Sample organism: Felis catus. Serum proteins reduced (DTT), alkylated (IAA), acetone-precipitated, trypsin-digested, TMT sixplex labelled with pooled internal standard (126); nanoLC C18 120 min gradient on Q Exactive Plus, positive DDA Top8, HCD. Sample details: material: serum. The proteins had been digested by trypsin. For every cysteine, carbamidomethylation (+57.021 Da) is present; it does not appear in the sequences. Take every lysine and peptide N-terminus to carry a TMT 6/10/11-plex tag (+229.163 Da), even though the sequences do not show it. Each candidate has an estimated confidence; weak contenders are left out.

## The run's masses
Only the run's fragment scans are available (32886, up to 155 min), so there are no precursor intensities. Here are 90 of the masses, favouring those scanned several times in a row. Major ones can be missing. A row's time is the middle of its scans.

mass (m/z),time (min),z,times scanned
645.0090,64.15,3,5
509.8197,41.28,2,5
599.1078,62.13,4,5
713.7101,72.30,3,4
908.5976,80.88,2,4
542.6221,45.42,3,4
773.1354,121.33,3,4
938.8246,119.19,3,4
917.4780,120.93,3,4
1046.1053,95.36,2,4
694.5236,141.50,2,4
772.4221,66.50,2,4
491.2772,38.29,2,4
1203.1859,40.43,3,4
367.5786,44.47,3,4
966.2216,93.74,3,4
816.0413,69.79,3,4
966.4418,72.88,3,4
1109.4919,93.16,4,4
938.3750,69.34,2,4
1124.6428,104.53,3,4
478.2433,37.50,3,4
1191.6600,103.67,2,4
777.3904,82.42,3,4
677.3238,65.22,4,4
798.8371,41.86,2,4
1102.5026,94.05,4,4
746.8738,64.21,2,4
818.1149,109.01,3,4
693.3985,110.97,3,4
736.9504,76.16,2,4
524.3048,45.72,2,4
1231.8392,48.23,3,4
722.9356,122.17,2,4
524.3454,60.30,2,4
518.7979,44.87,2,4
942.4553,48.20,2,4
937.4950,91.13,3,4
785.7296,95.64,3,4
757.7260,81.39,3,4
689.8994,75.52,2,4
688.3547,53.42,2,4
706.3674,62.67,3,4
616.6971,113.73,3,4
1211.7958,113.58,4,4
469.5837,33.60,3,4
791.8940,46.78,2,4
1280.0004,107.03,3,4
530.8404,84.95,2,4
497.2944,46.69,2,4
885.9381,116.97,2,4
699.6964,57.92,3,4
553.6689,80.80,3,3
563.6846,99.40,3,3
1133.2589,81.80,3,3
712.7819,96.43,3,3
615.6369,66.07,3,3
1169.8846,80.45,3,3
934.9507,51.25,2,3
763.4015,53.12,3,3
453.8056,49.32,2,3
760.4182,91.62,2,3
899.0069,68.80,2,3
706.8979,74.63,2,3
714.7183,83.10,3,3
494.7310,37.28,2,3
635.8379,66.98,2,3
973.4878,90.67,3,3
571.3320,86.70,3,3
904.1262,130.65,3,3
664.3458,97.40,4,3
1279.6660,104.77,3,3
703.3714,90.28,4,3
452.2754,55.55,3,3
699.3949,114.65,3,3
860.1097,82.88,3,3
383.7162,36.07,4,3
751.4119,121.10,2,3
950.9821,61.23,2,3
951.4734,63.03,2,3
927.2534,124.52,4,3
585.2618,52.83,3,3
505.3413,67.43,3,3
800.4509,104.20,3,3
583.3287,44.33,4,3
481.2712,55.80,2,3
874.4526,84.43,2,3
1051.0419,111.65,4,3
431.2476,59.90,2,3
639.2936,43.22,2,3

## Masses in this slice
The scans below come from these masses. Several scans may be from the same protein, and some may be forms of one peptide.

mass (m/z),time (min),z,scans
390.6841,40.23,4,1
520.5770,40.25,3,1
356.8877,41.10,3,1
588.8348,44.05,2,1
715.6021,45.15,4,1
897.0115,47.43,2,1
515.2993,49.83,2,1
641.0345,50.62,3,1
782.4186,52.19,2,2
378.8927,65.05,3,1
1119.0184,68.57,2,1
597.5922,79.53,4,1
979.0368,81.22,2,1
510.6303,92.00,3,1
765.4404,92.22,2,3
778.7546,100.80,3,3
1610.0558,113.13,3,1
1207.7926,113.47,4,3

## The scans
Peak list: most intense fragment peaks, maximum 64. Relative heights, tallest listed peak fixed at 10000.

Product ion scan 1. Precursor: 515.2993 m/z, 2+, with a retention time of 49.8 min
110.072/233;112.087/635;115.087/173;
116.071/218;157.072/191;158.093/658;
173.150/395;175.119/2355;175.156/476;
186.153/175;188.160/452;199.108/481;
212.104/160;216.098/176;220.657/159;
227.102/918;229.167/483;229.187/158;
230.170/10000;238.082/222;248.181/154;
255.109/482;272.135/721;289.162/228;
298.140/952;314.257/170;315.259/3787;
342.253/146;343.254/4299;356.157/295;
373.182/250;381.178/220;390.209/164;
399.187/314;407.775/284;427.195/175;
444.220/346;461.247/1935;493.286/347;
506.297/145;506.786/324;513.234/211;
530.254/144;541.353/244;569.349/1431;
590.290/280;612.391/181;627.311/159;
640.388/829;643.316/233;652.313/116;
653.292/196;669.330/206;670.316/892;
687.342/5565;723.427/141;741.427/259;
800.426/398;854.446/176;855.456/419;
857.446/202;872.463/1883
Candidates:
  IPEATNR [near certain]
Annotation:
112.087 → imm R-NH3
158.093 → y1-NH3
175.119 → y1
199.108 → int PE-CO
216.098 → int TN
227.102 → int PE
230.170 → intact tag
272.135 → y2-NH3
289.162 → y2
298.140 → int PEA
315.259 → a1
343.254 → b1
373.182 → y3-NH3
390.209 → y3
399.187 → int PEAT
444.220 → y4-NH3
461.247 → y4
506.297 → prec-H2O++
506.786 → prec-NH3++
513.234 → int PEATN
541.353 → a3
569.349 → b3
590.290 → y5
612.391 → a4
640.388 → b4
669.330 → y6-H2O
670.316 → y6-NH3
687.342 → y6
723.427 → b5-H2O
741.427 → b5

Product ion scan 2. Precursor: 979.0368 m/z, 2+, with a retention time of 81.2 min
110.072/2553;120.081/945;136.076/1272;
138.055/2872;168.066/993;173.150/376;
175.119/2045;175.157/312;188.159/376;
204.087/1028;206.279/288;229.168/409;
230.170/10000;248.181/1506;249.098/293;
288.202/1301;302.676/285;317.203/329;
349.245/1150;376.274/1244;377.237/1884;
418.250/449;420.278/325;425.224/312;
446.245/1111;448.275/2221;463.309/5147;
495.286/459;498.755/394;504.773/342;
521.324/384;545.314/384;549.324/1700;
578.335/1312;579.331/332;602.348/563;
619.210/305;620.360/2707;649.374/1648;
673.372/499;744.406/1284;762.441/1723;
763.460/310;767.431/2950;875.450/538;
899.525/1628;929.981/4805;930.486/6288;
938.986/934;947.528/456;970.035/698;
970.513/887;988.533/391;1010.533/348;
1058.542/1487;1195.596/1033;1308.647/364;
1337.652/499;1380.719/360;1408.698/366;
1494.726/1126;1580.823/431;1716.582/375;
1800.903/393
Candidates:
  FATAFYQHLADSK [near certain]
Annotation:
110.072 → imm H
120.081 → imm F
136.076 → imm Y
230.170 → intact tag
349.245 → a1
376.274 → y1
377.237 → b1
420.278 → a2
448.275 → b2
463.309 → y2
521.324 → a3
549.324 → b3
578.335 → y3
602.348 → b4-H2O
620.360 → b4
649.374 → y4
762.441 → y5
767.431 → b5
899.525 → y6
930.486 → b6
970.035 → prec-H2O++
970.513 → prec-NH3++
1010.533 → y7-NH3
1058.542 → b7
1195.596 → b8
1580.823 → y12

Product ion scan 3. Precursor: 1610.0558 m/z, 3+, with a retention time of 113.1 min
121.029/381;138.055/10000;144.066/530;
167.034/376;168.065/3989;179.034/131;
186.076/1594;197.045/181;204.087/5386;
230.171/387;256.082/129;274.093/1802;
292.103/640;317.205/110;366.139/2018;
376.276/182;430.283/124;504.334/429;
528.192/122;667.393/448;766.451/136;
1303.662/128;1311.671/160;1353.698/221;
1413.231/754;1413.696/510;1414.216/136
Candidates:
  SITFN(+2204.77)ETYQDISEVVYGAK selected as M+1 [very likely]
Annotation:
138.055 → oxonium HexNAc fragment
144.066 → oxonium HexNAc fragment
168.065 → oxonium HexNAc-2H2O
186.076 → oxonium HexNAc-H2O
204.087 → oxonium HexNAc
230.171 → intact tag
274.093 → oxonium NeuAc-H2O
292.103 → oxonium NeuAc
317.205 → b1
366.139 → oxonium HexHexNAc
376.276 → y1
430.283 → b2
504.334 → y3
528.192 → oxonium Hex2HexNAc
667.393 → y4
766.451 → y5
1311.671 → Y0++
1413.231 → Y1++

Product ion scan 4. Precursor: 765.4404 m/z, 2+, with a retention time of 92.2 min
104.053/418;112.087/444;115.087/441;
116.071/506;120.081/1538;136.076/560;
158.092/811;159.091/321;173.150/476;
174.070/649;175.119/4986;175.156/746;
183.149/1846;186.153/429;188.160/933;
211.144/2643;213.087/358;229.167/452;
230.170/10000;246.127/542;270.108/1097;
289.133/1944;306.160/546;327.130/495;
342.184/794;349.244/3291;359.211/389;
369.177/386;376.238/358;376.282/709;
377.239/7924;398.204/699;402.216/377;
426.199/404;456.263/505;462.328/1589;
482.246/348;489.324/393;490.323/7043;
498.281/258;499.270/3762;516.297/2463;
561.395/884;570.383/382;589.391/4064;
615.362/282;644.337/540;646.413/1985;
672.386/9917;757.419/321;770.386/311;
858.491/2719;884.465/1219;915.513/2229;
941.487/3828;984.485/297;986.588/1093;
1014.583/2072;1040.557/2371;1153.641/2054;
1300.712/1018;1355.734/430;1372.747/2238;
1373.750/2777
Candidates:
  FLVGPDGVPLMR [near certain]
Annotation:
104.053 → imm M
112.087 → imm R-NH3
120.081 → imm F
158.092 → y1-NH3
175.119 → y1
183.149 → int PL-CO
211.144 → int PL
213.087 → int PD
230.170 → intact tag
270.108 → int GPD
289.133 → y2-NH3
306.160 → y2
327.130 → int GPDG
342.184 → int PLM
349.244 → a1
369.177 → int VGPD
377.239 → b1
402.216 → y3-NH3
462.328 → a2
490.323 → b2
499.270 → y4-NH3
516.297 → y4
561.395 → a3
589.391 → b3
615.362 → y5
646.413 → b4
672.386 → y6
770.386 → y7-NH3
858.491 → b6
884.465 → y8
915.513 → b7
941.487 → y9
986.588 → a8
1014.583 → b8
1040.557 → y10
1153.641 → y11

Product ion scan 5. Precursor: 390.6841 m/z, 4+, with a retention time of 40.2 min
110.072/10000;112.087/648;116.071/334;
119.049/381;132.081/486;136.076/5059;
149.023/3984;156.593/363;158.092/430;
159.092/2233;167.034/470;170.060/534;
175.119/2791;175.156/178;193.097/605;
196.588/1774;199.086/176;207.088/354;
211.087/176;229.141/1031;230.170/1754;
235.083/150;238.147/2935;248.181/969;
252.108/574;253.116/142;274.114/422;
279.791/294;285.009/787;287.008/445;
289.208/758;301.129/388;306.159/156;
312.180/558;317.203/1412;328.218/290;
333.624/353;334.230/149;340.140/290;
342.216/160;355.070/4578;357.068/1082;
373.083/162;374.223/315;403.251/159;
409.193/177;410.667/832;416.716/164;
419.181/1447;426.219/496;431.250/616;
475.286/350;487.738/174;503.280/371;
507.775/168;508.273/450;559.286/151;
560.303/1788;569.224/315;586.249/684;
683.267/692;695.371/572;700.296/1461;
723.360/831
Candidates:
  SWGYHNCNHR [near certain]
Annotation:
110.072 → imm H
112.087 → imm R-NH3
136.076 → imm Y
156.593 → y2++
158.092 → y1-NH3
159.092 → imm W
175.119 → y1
230.170 → intact tag
252.108 → int HN
279.791 → y6+++
289.208 → a1
301.129 → int YH
312.180 → y2
317.203 → b1
409.193 → y3-NH3
410.667 → y6-NH3++
419.181 → y6++
426.219 → y3
475.286 → a2
487.738 → b6++
503.280 → b2
560.303 → b3
569.224 → y4-NH3
586.249 → y4
683.267 → y5-NH3
695.371 → a4
700.296 → y5
723.360 → b4

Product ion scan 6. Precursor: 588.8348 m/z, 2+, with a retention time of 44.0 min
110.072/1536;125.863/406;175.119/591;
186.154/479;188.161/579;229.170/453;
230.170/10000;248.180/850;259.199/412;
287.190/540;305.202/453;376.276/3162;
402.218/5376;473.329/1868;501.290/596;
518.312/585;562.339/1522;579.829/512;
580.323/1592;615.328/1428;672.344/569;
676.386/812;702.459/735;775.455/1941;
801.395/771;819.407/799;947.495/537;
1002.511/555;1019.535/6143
Candidates:
  GDVNGEK [near certain]
Annotation:
230.170 → intact tag
259.199 → a1
287.190 → b1
376.276 → y1
402.218 → b2
501.290 → b3
562.339 → y3
579.829 → prec-H2O++
580.323 → prec-NH3++
615.328 → b4
672.344 → b5
676.386 → y4
775.455 → y5
801.395 → b6

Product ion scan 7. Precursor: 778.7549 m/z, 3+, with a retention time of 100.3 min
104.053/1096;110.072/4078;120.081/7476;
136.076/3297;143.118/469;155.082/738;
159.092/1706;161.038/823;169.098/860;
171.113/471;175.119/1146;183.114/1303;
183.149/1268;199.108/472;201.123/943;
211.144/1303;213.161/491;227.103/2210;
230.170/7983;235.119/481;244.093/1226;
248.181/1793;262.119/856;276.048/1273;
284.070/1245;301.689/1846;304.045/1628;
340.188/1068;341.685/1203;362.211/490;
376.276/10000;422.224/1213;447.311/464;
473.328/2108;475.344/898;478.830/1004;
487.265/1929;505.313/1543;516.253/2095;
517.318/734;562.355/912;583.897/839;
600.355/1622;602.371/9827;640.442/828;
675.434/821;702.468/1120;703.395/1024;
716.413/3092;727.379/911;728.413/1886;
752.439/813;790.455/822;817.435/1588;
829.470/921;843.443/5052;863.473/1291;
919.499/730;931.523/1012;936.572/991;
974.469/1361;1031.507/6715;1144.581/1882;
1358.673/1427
Candidates:
  EQLQDMGLVDLFNPEK [near certain]
Annotation:
104.053 → imm M
120.081 → imm F
143.118 → int GL-CO
171.113 → int GL
199.108 → int PE-CO
213.161 → int LV
227.103 → int PE
230.170 → intact tag
244.093 → int QD
262.119 → int FN
301.689 → y3++
376.276 → y1
487.265 → b2
505.313 → y2
600.355 → b3
602.371 → y3
716.413 → y4
728.413 → b4
843.443 → b5
863.473 → y5
974.469 → b6
1031.507 → b7
1144.581 → b8
1358.673 → b10

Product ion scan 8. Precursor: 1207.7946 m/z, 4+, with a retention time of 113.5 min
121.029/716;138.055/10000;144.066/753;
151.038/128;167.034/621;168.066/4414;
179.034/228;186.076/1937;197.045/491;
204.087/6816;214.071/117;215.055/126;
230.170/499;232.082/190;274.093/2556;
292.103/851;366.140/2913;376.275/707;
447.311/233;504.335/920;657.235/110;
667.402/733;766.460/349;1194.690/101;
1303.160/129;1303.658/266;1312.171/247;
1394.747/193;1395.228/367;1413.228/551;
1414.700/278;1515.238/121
Candidates: no reliable match

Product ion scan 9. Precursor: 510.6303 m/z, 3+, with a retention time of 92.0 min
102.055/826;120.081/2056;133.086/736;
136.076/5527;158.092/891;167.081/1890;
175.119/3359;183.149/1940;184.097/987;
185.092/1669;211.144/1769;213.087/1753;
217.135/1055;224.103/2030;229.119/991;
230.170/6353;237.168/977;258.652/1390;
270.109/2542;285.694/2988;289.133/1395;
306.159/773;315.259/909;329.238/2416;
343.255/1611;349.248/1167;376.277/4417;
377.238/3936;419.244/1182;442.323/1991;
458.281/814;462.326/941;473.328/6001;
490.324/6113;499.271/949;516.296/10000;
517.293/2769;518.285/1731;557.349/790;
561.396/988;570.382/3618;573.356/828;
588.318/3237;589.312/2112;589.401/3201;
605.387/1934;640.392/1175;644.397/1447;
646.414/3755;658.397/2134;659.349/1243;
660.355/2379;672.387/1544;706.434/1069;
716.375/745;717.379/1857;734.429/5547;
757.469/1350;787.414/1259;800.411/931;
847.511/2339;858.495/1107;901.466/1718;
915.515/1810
The same neutral mass as scan 4, at another charge and at about the same time. The peaks in common include scan 4's b2, b4, b6, b7, y1, y2, y4 and y6.
Candidates:
  FLVGPDGVPLMR [near certain]
Annotation:
120.081 → imm F
158.092 → y1-NH3
175.119 → y1
230.170 → intact tag
258.652 → y4++
270.109 → int GPD
289.133 → y2-NH3
306.159 → y2
349.248 → a1
377.238 → b1
419.244 → y3
462.326 → a2
490.324 → b2
499.271 → y4-NH3
516.296 → y4
561.396 → a3
646.414 → b4
672.387 → y6
787.414 → y7
858.495 → b6
915.515 → b7

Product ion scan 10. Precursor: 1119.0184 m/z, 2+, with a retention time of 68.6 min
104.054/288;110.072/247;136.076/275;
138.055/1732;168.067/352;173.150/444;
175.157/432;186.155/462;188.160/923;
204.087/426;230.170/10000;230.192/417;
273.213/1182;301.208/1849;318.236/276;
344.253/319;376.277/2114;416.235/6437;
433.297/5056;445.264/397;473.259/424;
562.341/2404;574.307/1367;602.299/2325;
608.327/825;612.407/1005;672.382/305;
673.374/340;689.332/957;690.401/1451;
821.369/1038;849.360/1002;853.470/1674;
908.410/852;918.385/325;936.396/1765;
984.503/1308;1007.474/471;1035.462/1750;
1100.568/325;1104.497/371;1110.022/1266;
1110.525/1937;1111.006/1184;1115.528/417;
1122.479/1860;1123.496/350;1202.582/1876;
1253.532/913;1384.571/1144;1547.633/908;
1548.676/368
Candidates:
  ADGESCSVSMMYQEGK [near certain]
Annotation:
104.054 → imm M
136.076 → imm Y
230.170 → intact tag
273.213 → a1
301.208 → b1
376.277 → y1
416.235 → b2
433.297 → y2
445.264 → a3
473.259 → b3
562.341 → y3
574.307 → a4
602.299 → b4
672.382 → y4-H2O
673.374 → y4-NH3
689.332 → b5
690.401 → y4
821.369 → a6
849.360 → b6
853.470 → y5
918.385 → b7-H2O
936.396 → b7
984.503 → y6
1007.474 → a8
1035.462 → b8
1104.497 → b9-H2O
1110.022 → prec-H2O++
1110.525 → prec-H2O++ 13C
1202.582 → y8
1253.532 → b10
1384.571 → b11
1547.633 → b12

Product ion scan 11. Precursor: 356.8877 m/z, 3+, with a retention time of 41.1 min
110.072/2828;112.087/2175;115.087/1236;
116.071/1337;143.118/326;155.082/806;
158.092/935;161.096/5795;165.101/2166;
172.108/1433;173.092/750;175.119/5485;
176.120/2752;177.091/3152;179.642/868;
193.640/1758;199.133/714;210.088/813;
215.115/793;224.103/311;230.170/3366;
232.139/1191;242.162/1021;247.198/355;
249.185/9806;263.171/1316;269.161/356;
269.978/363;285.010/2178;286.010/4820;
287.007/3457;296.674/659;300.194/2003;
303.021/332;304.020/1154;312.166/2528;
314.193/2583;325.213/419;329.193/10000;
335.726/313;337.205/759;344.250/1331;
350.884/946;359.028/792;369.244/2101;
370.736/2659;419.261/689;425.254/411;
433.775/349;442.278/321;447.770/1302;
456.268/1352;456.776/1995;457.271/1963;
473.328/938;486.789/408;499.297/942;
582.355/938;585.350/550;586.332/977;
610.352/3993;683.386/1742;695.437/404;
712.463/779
Candidates:
  RGSPLPGR [very likely]
Annotation:
112.087 → imm R-NH3
158.092 → y1-NH3
165.101 → y3++
175.119 → y1
193.640 → b1++
215.115 → y2-NH3
230.170 → intact tag
232.139 → y2
312.166 → y3-NH3
314.193 → b4++
329.193 → y3
350.884 → prec-H2O+++
370.736 → b5++
419.261 → b6++
425.254 → y4-NH3
442.278 → y4
447.770 → b7++
610.352 → b4-NH3
683.386 → y7

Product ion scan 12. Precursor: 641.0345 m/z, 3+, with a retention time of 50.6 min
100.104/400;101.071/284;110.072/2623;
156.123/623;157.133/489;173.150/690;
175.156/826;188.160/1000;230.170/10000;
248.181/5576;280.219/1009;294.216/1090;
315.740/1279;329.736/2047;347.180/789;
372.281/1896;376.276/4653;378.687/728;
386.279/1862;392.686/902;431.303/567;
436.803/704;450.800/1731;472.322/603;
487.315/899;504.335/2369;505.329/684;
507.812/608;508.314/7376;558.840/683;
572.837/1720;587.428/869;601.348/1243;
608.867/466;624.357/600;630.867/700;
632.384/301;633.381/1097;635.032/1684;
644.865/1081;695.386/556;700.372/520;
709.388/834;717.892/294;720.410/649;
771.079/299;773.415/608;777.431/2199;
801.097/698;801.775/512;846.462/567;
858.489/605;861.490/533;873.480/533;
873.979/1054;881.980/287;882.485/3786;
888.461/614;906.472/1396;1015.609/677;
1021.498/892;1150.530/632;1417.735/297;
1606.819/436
Candidates:
  KAIEDEGSEQK [near certain]
Annotation:
101.071 → imm Q
230.170 → intact tag
294.216 → b1++
329.736 → b2++
376.276 → y1
386.279 → b3++
450.800 → b4++
487.315 → y2-NH3
504.335 → y2
508.314 → b5++
572.837 → b6++
587.428 → b1
601.348 → b7++
633.381 → y3
635.032 → prec-H2O+++
644.865 → b8++
700.372 → b9-H2O++
709.388 → b9++
720.410 → y4
773.415 → b10++
777.431 → y5
888.461 → y6-H2O
906.472 → y6
1015.609 → b5
1021.498 → y7
1150.530 → y8

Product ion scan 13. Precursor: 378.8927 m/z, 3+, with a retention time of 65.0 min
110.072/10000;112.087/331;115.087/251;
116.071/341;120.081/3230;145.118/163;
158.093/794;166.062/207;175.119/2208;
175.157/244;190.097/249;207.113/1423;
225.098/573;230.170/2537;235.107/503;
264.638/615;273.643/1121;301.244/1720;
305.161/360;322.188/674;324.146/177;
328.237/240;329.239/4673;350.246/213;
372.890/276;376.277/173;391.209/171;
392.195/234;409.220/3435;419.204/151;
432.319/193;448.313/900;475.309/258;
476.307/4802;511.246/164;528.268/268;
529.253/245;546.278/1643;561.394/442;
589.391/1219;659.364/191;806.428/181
Candidates:
  VFIHSFR [near certain]
Annotation:
110.072 → imm H
112.087 → imm R-NH3
120.081 → imm F
158.093 → y1-NH3
175.119 → y1
207.113 → int SF-CO
225.098 → int HS
230.170 → intact tag
235.107 → int SF
264.638 → y4-H2O++
273.643 → y4++
301.244 → a1
305.161 → y2-NH3
322.188 → y2
329.239 → b1
372.890 → prec-H2O+++
391.209 → y3-H2O
392.195 → y3-NH3
409.220 → y3
448.313 → a2
476.307 → b2
528.268 → y4-H2O
529.253 → y4-NH3
546.278 → y4
561.394 → a3
589.391 → b3
659.364 → y5
806.428 → y6

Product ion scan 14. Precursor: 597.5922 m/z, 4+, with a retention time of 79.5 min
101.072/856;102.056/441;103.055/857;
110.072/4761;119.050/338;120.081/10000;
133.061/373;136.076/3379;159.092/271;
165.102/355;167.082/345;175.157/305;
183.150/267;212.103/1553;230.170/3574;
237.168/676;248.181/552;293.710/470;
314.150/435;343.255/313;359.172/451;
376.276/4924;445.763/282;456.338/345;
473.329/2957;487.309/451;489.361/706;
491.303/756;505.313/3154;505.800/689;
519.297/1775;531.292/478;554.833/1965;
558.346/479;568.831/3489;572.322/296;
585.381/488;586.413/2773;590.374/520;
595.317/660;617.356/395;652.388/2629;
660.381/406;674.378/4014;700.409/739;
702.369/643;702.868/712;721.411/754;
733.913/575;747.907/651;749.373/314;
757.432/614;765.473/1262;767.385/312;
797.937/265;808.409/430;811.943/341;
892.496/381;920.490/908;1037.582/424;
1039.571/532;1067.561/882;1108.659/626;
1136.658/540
Candidates:
  HVRPGGGFVPNFQLFEK [near certain]
Annotation:
101.072 → imm Q
102.056 → imm E
110.072 → imm H
120.081 → imm F
212.103 → int PN
230.170 → intact tag
359.172 → int PNF
376.276 → y1
445.763 → b7++
487.309 → y2-H2O
505.313 → y2
519.297 → b8++
568.831 → b9++
617.356 → b10++
652.388 → y3
674.378 → b11++
747.907 → b12++
765.473 → y4
797.937 → y12-NH3++
811.943 → b13++
1037.582 → b8
1108.659 → a9
1136.658 → b9

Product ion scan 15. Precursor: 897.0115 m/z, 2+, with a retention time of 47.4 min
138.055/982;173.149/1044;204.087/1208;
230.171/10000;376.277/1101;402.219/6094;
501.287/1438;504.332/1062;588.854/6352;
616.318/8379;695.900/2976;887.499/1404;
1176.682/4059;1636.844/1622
Candidates:
  GDVN(+0.98)GEKEQK selected as M+1 [very likely]
Annotation:
230.171 → intact tag
376.277 → y1
402.219 → b2
501.287 → b3
504.332 → y2
588.854 → y6++
616.318 → b4
695.900 → y8++
887.499 → prec-H2O++

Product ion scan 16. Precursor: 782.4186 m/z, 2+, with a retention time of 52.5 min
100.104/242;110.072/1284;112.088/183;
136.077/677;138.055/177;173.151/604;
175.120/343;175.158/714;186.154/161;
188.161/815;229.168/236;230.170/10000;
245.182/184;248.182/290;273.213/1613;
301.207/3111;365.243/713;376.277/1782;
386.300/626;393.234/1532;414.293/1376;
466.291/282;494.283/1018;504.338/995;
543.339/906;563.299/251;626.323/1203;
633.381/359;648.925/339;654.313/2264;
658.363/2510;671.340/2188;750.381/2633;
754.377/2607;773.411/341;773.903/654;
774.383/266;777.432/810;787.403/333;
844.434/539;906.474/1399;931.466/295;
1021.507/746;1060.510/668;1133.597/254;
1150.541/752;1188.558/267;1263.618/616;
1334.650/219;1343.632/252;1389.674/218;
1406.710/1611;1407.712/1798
Relative to scan 12, the neutral mass is about 357.26 Da lighter. Shared peaks include that scan's y1, y2, y3, y5, y6, y7 and y8. Moved by the same mass: that scan's b5 to 658.363 (b4 here).
Candidates:
  AIEDEGSEQK [near certain]
Annotation:
230.170 → intact tag
273.213 → a1
301.207 → b1
376.277 → y1
386.300 → a2
414.293 → b2
504.338 → y2
543.339 → b3
633.381 → y3
658.363 → b4
773.411 → prec-H2O++
773.903 → prec-NH3++
777.432 → y5
787.403 → b5
844.434 → b6
906.474 → y6
931.466 → b7
1021.507 → y7
1060.510 → b8
1150.541 → y8
1188.558 → b9
1263.618 → y9

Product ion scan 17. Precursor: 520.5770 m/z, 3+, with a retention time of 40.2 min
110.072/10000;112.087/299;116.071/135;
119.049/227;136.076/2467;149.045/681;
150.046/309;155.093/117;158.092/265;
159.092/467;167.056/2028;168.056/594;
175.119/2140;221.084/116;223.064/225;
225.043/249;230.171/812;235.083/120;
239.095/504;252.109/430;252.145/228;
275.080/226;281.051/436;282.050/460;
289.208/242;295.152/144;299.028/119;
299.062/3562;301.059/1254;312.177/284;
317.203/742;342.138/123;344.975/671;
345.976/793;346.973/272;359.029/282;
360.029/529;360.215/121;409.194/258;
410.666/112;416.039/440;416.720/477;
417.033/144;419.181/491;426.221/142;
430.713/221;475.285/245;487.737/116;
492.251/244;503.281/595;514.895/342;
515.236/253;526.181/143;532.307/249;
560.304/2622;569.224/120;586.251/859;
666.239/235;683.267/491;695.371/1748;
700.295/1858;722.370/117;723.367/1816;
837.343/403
The same neutral mass as scan 5, at another charge and at about the same time. The peaks in common include scan 5's b4, b6++, y1, y2, y3, y4, y5 and y6++.
Candidates:
  SWGYHNCNHR [near certain]
Annotation:
110.072 → imm H
112.087 → imm R-NH3
136.076 → imm Y
158.092 → y1-NH3
159.092 → imm W
175.119 → y1
230.171 → intact tag
252.109 → int HN
275.080 → int NC
289.208 → a1
295.152 → y2-NH3
312.177 → y2
317.203 → b1
342.138 → y5-NH3++
409.194 → y3-NH3
410.666 → y6-NH3++
419.181 → y6++
426.221 → y3
430.713 → b5++
475.285 → a2
487.737 → b6++
503.281 → b2
514.895 → prec-NH3+++
526.181 → int HNCN
532.307 → a3
560.304 → b3
569.224 → y4-NH3
586.251 → y4
683.267 → y5-NH3
695.371 → a4
700.295 → y5
723.367 → b4

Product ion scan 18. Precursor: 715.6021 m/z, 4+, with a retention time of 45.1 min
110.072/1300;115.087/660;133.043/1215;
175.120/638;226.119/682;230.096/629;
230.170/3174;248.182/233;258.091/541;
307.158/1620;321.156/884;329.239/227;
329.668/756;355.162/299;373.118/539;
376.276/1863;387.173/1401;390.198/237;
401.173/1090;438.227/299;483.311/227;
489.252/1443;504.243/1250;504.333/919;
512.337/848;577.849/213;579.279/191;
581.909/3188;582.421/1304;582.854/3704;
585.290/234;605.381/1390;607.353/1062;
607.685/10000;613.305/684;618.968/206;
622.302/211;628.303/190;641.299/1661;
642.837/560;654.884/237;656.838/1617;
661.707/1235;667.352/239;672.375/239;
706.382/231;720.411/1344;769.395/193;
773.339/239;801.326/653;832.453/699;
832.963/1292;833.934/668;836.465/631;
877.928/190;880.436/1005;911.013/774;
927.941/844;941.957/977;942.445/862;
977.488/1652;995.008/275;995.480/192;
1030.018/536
Candidates:
  CGGHCPGKPQESEPCDTQK [near certain]
Annotation:
110.072 → imm H
133.043 → imm C(cam)
230.170 → intact tag
321.156 → b4++
355.162 → int PQE
373.118 → int PCD
376.276 → y1
390.198 → b1
401.173 → b5++
438.227 → b8+++
489.252 → y6++
504.243 → b3
504.333 → y2
512.337 → int PGK
585.290 → b12+++
605.381 → y3
613.305 → a4
628.303 → b13+++
641.299 → b4
656.838 → b8++
672.375 → int CPGK
720.411 → y4
769.395 → b10++
773.339 → a5
801.326 → b5
880.436 → y5
941.957 → b13++
977.488 → y6
1030.018 → y14++

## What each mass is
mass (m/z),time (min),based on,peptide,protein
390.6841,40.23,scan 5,SWGYHNCNHR,PRSS12
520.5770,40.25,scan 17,SWGYHNCNHR,PRSS12
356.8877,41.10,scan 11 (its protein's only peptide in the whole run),RGSPLPGR,Grh/CP2 DB domain-containing protein (A0ABI8AG01) (rests on one peptide)
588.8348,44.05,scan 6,GDVNGEK,GPX3
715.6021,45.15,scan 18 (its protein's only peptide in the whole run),CGGHCPGKPQESEPCDTQK,CFP (rests on one peptide)
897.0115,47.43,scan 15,GDVN(+0.98)GEKEQK selected as M+1,GPX3
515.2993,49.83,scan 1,IPEATNR,SERPINC1
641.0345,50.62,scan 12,KAIEDEGSEQK,SERPINC1
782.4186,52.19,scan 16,AIEDEGSEQK,SERPINC1
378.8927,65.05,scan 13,VFIHSFR,PRSS12
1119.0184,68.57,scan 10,ADGESCSVSMMYQEGK,SERPINC1
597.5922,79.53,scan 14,HVRPGGGFVPNFQLFEK,GPX3
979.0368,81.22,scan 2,FATAFYQHLADSK,SERPINC1
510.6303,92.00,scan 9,FLVGPDGVPLMR,GPX3
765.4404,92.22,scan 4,FLVGPDGVPLMR,GPX3
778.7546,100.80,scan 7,EQLQDMGLVDLFNPEK,SERPINC1
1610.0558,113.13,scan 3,SITFN(+2204.77)ETYQDISEVVYGAK selected as M+1,SERPINC1
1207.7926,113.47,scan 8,no label,-

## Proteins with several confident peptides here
- Scans 1, 2, 3, 7, 10, 12 and 16: 7 peptides of Serpin family C member 1 (SERPINC1, A0ABI7WBH0). These scans cover residues 61-78, 90-102, 183-201, 274-289 and 365-380 of its 449 residues.
- Scans 4, 6, 9, 14 and 15: 4 peptides of Glutathione peroxidase (GPX3, A0ABI7YDU6). These scans cover residues 120-146 and 185-196 of its 225 residues.
- Scans 5, 13 and 17: 2 peptides of SRCR domain-containing protein (PRSS12, A0ABI7X105). These scans cover residues 246-252 and 484-493 of its 510 residues.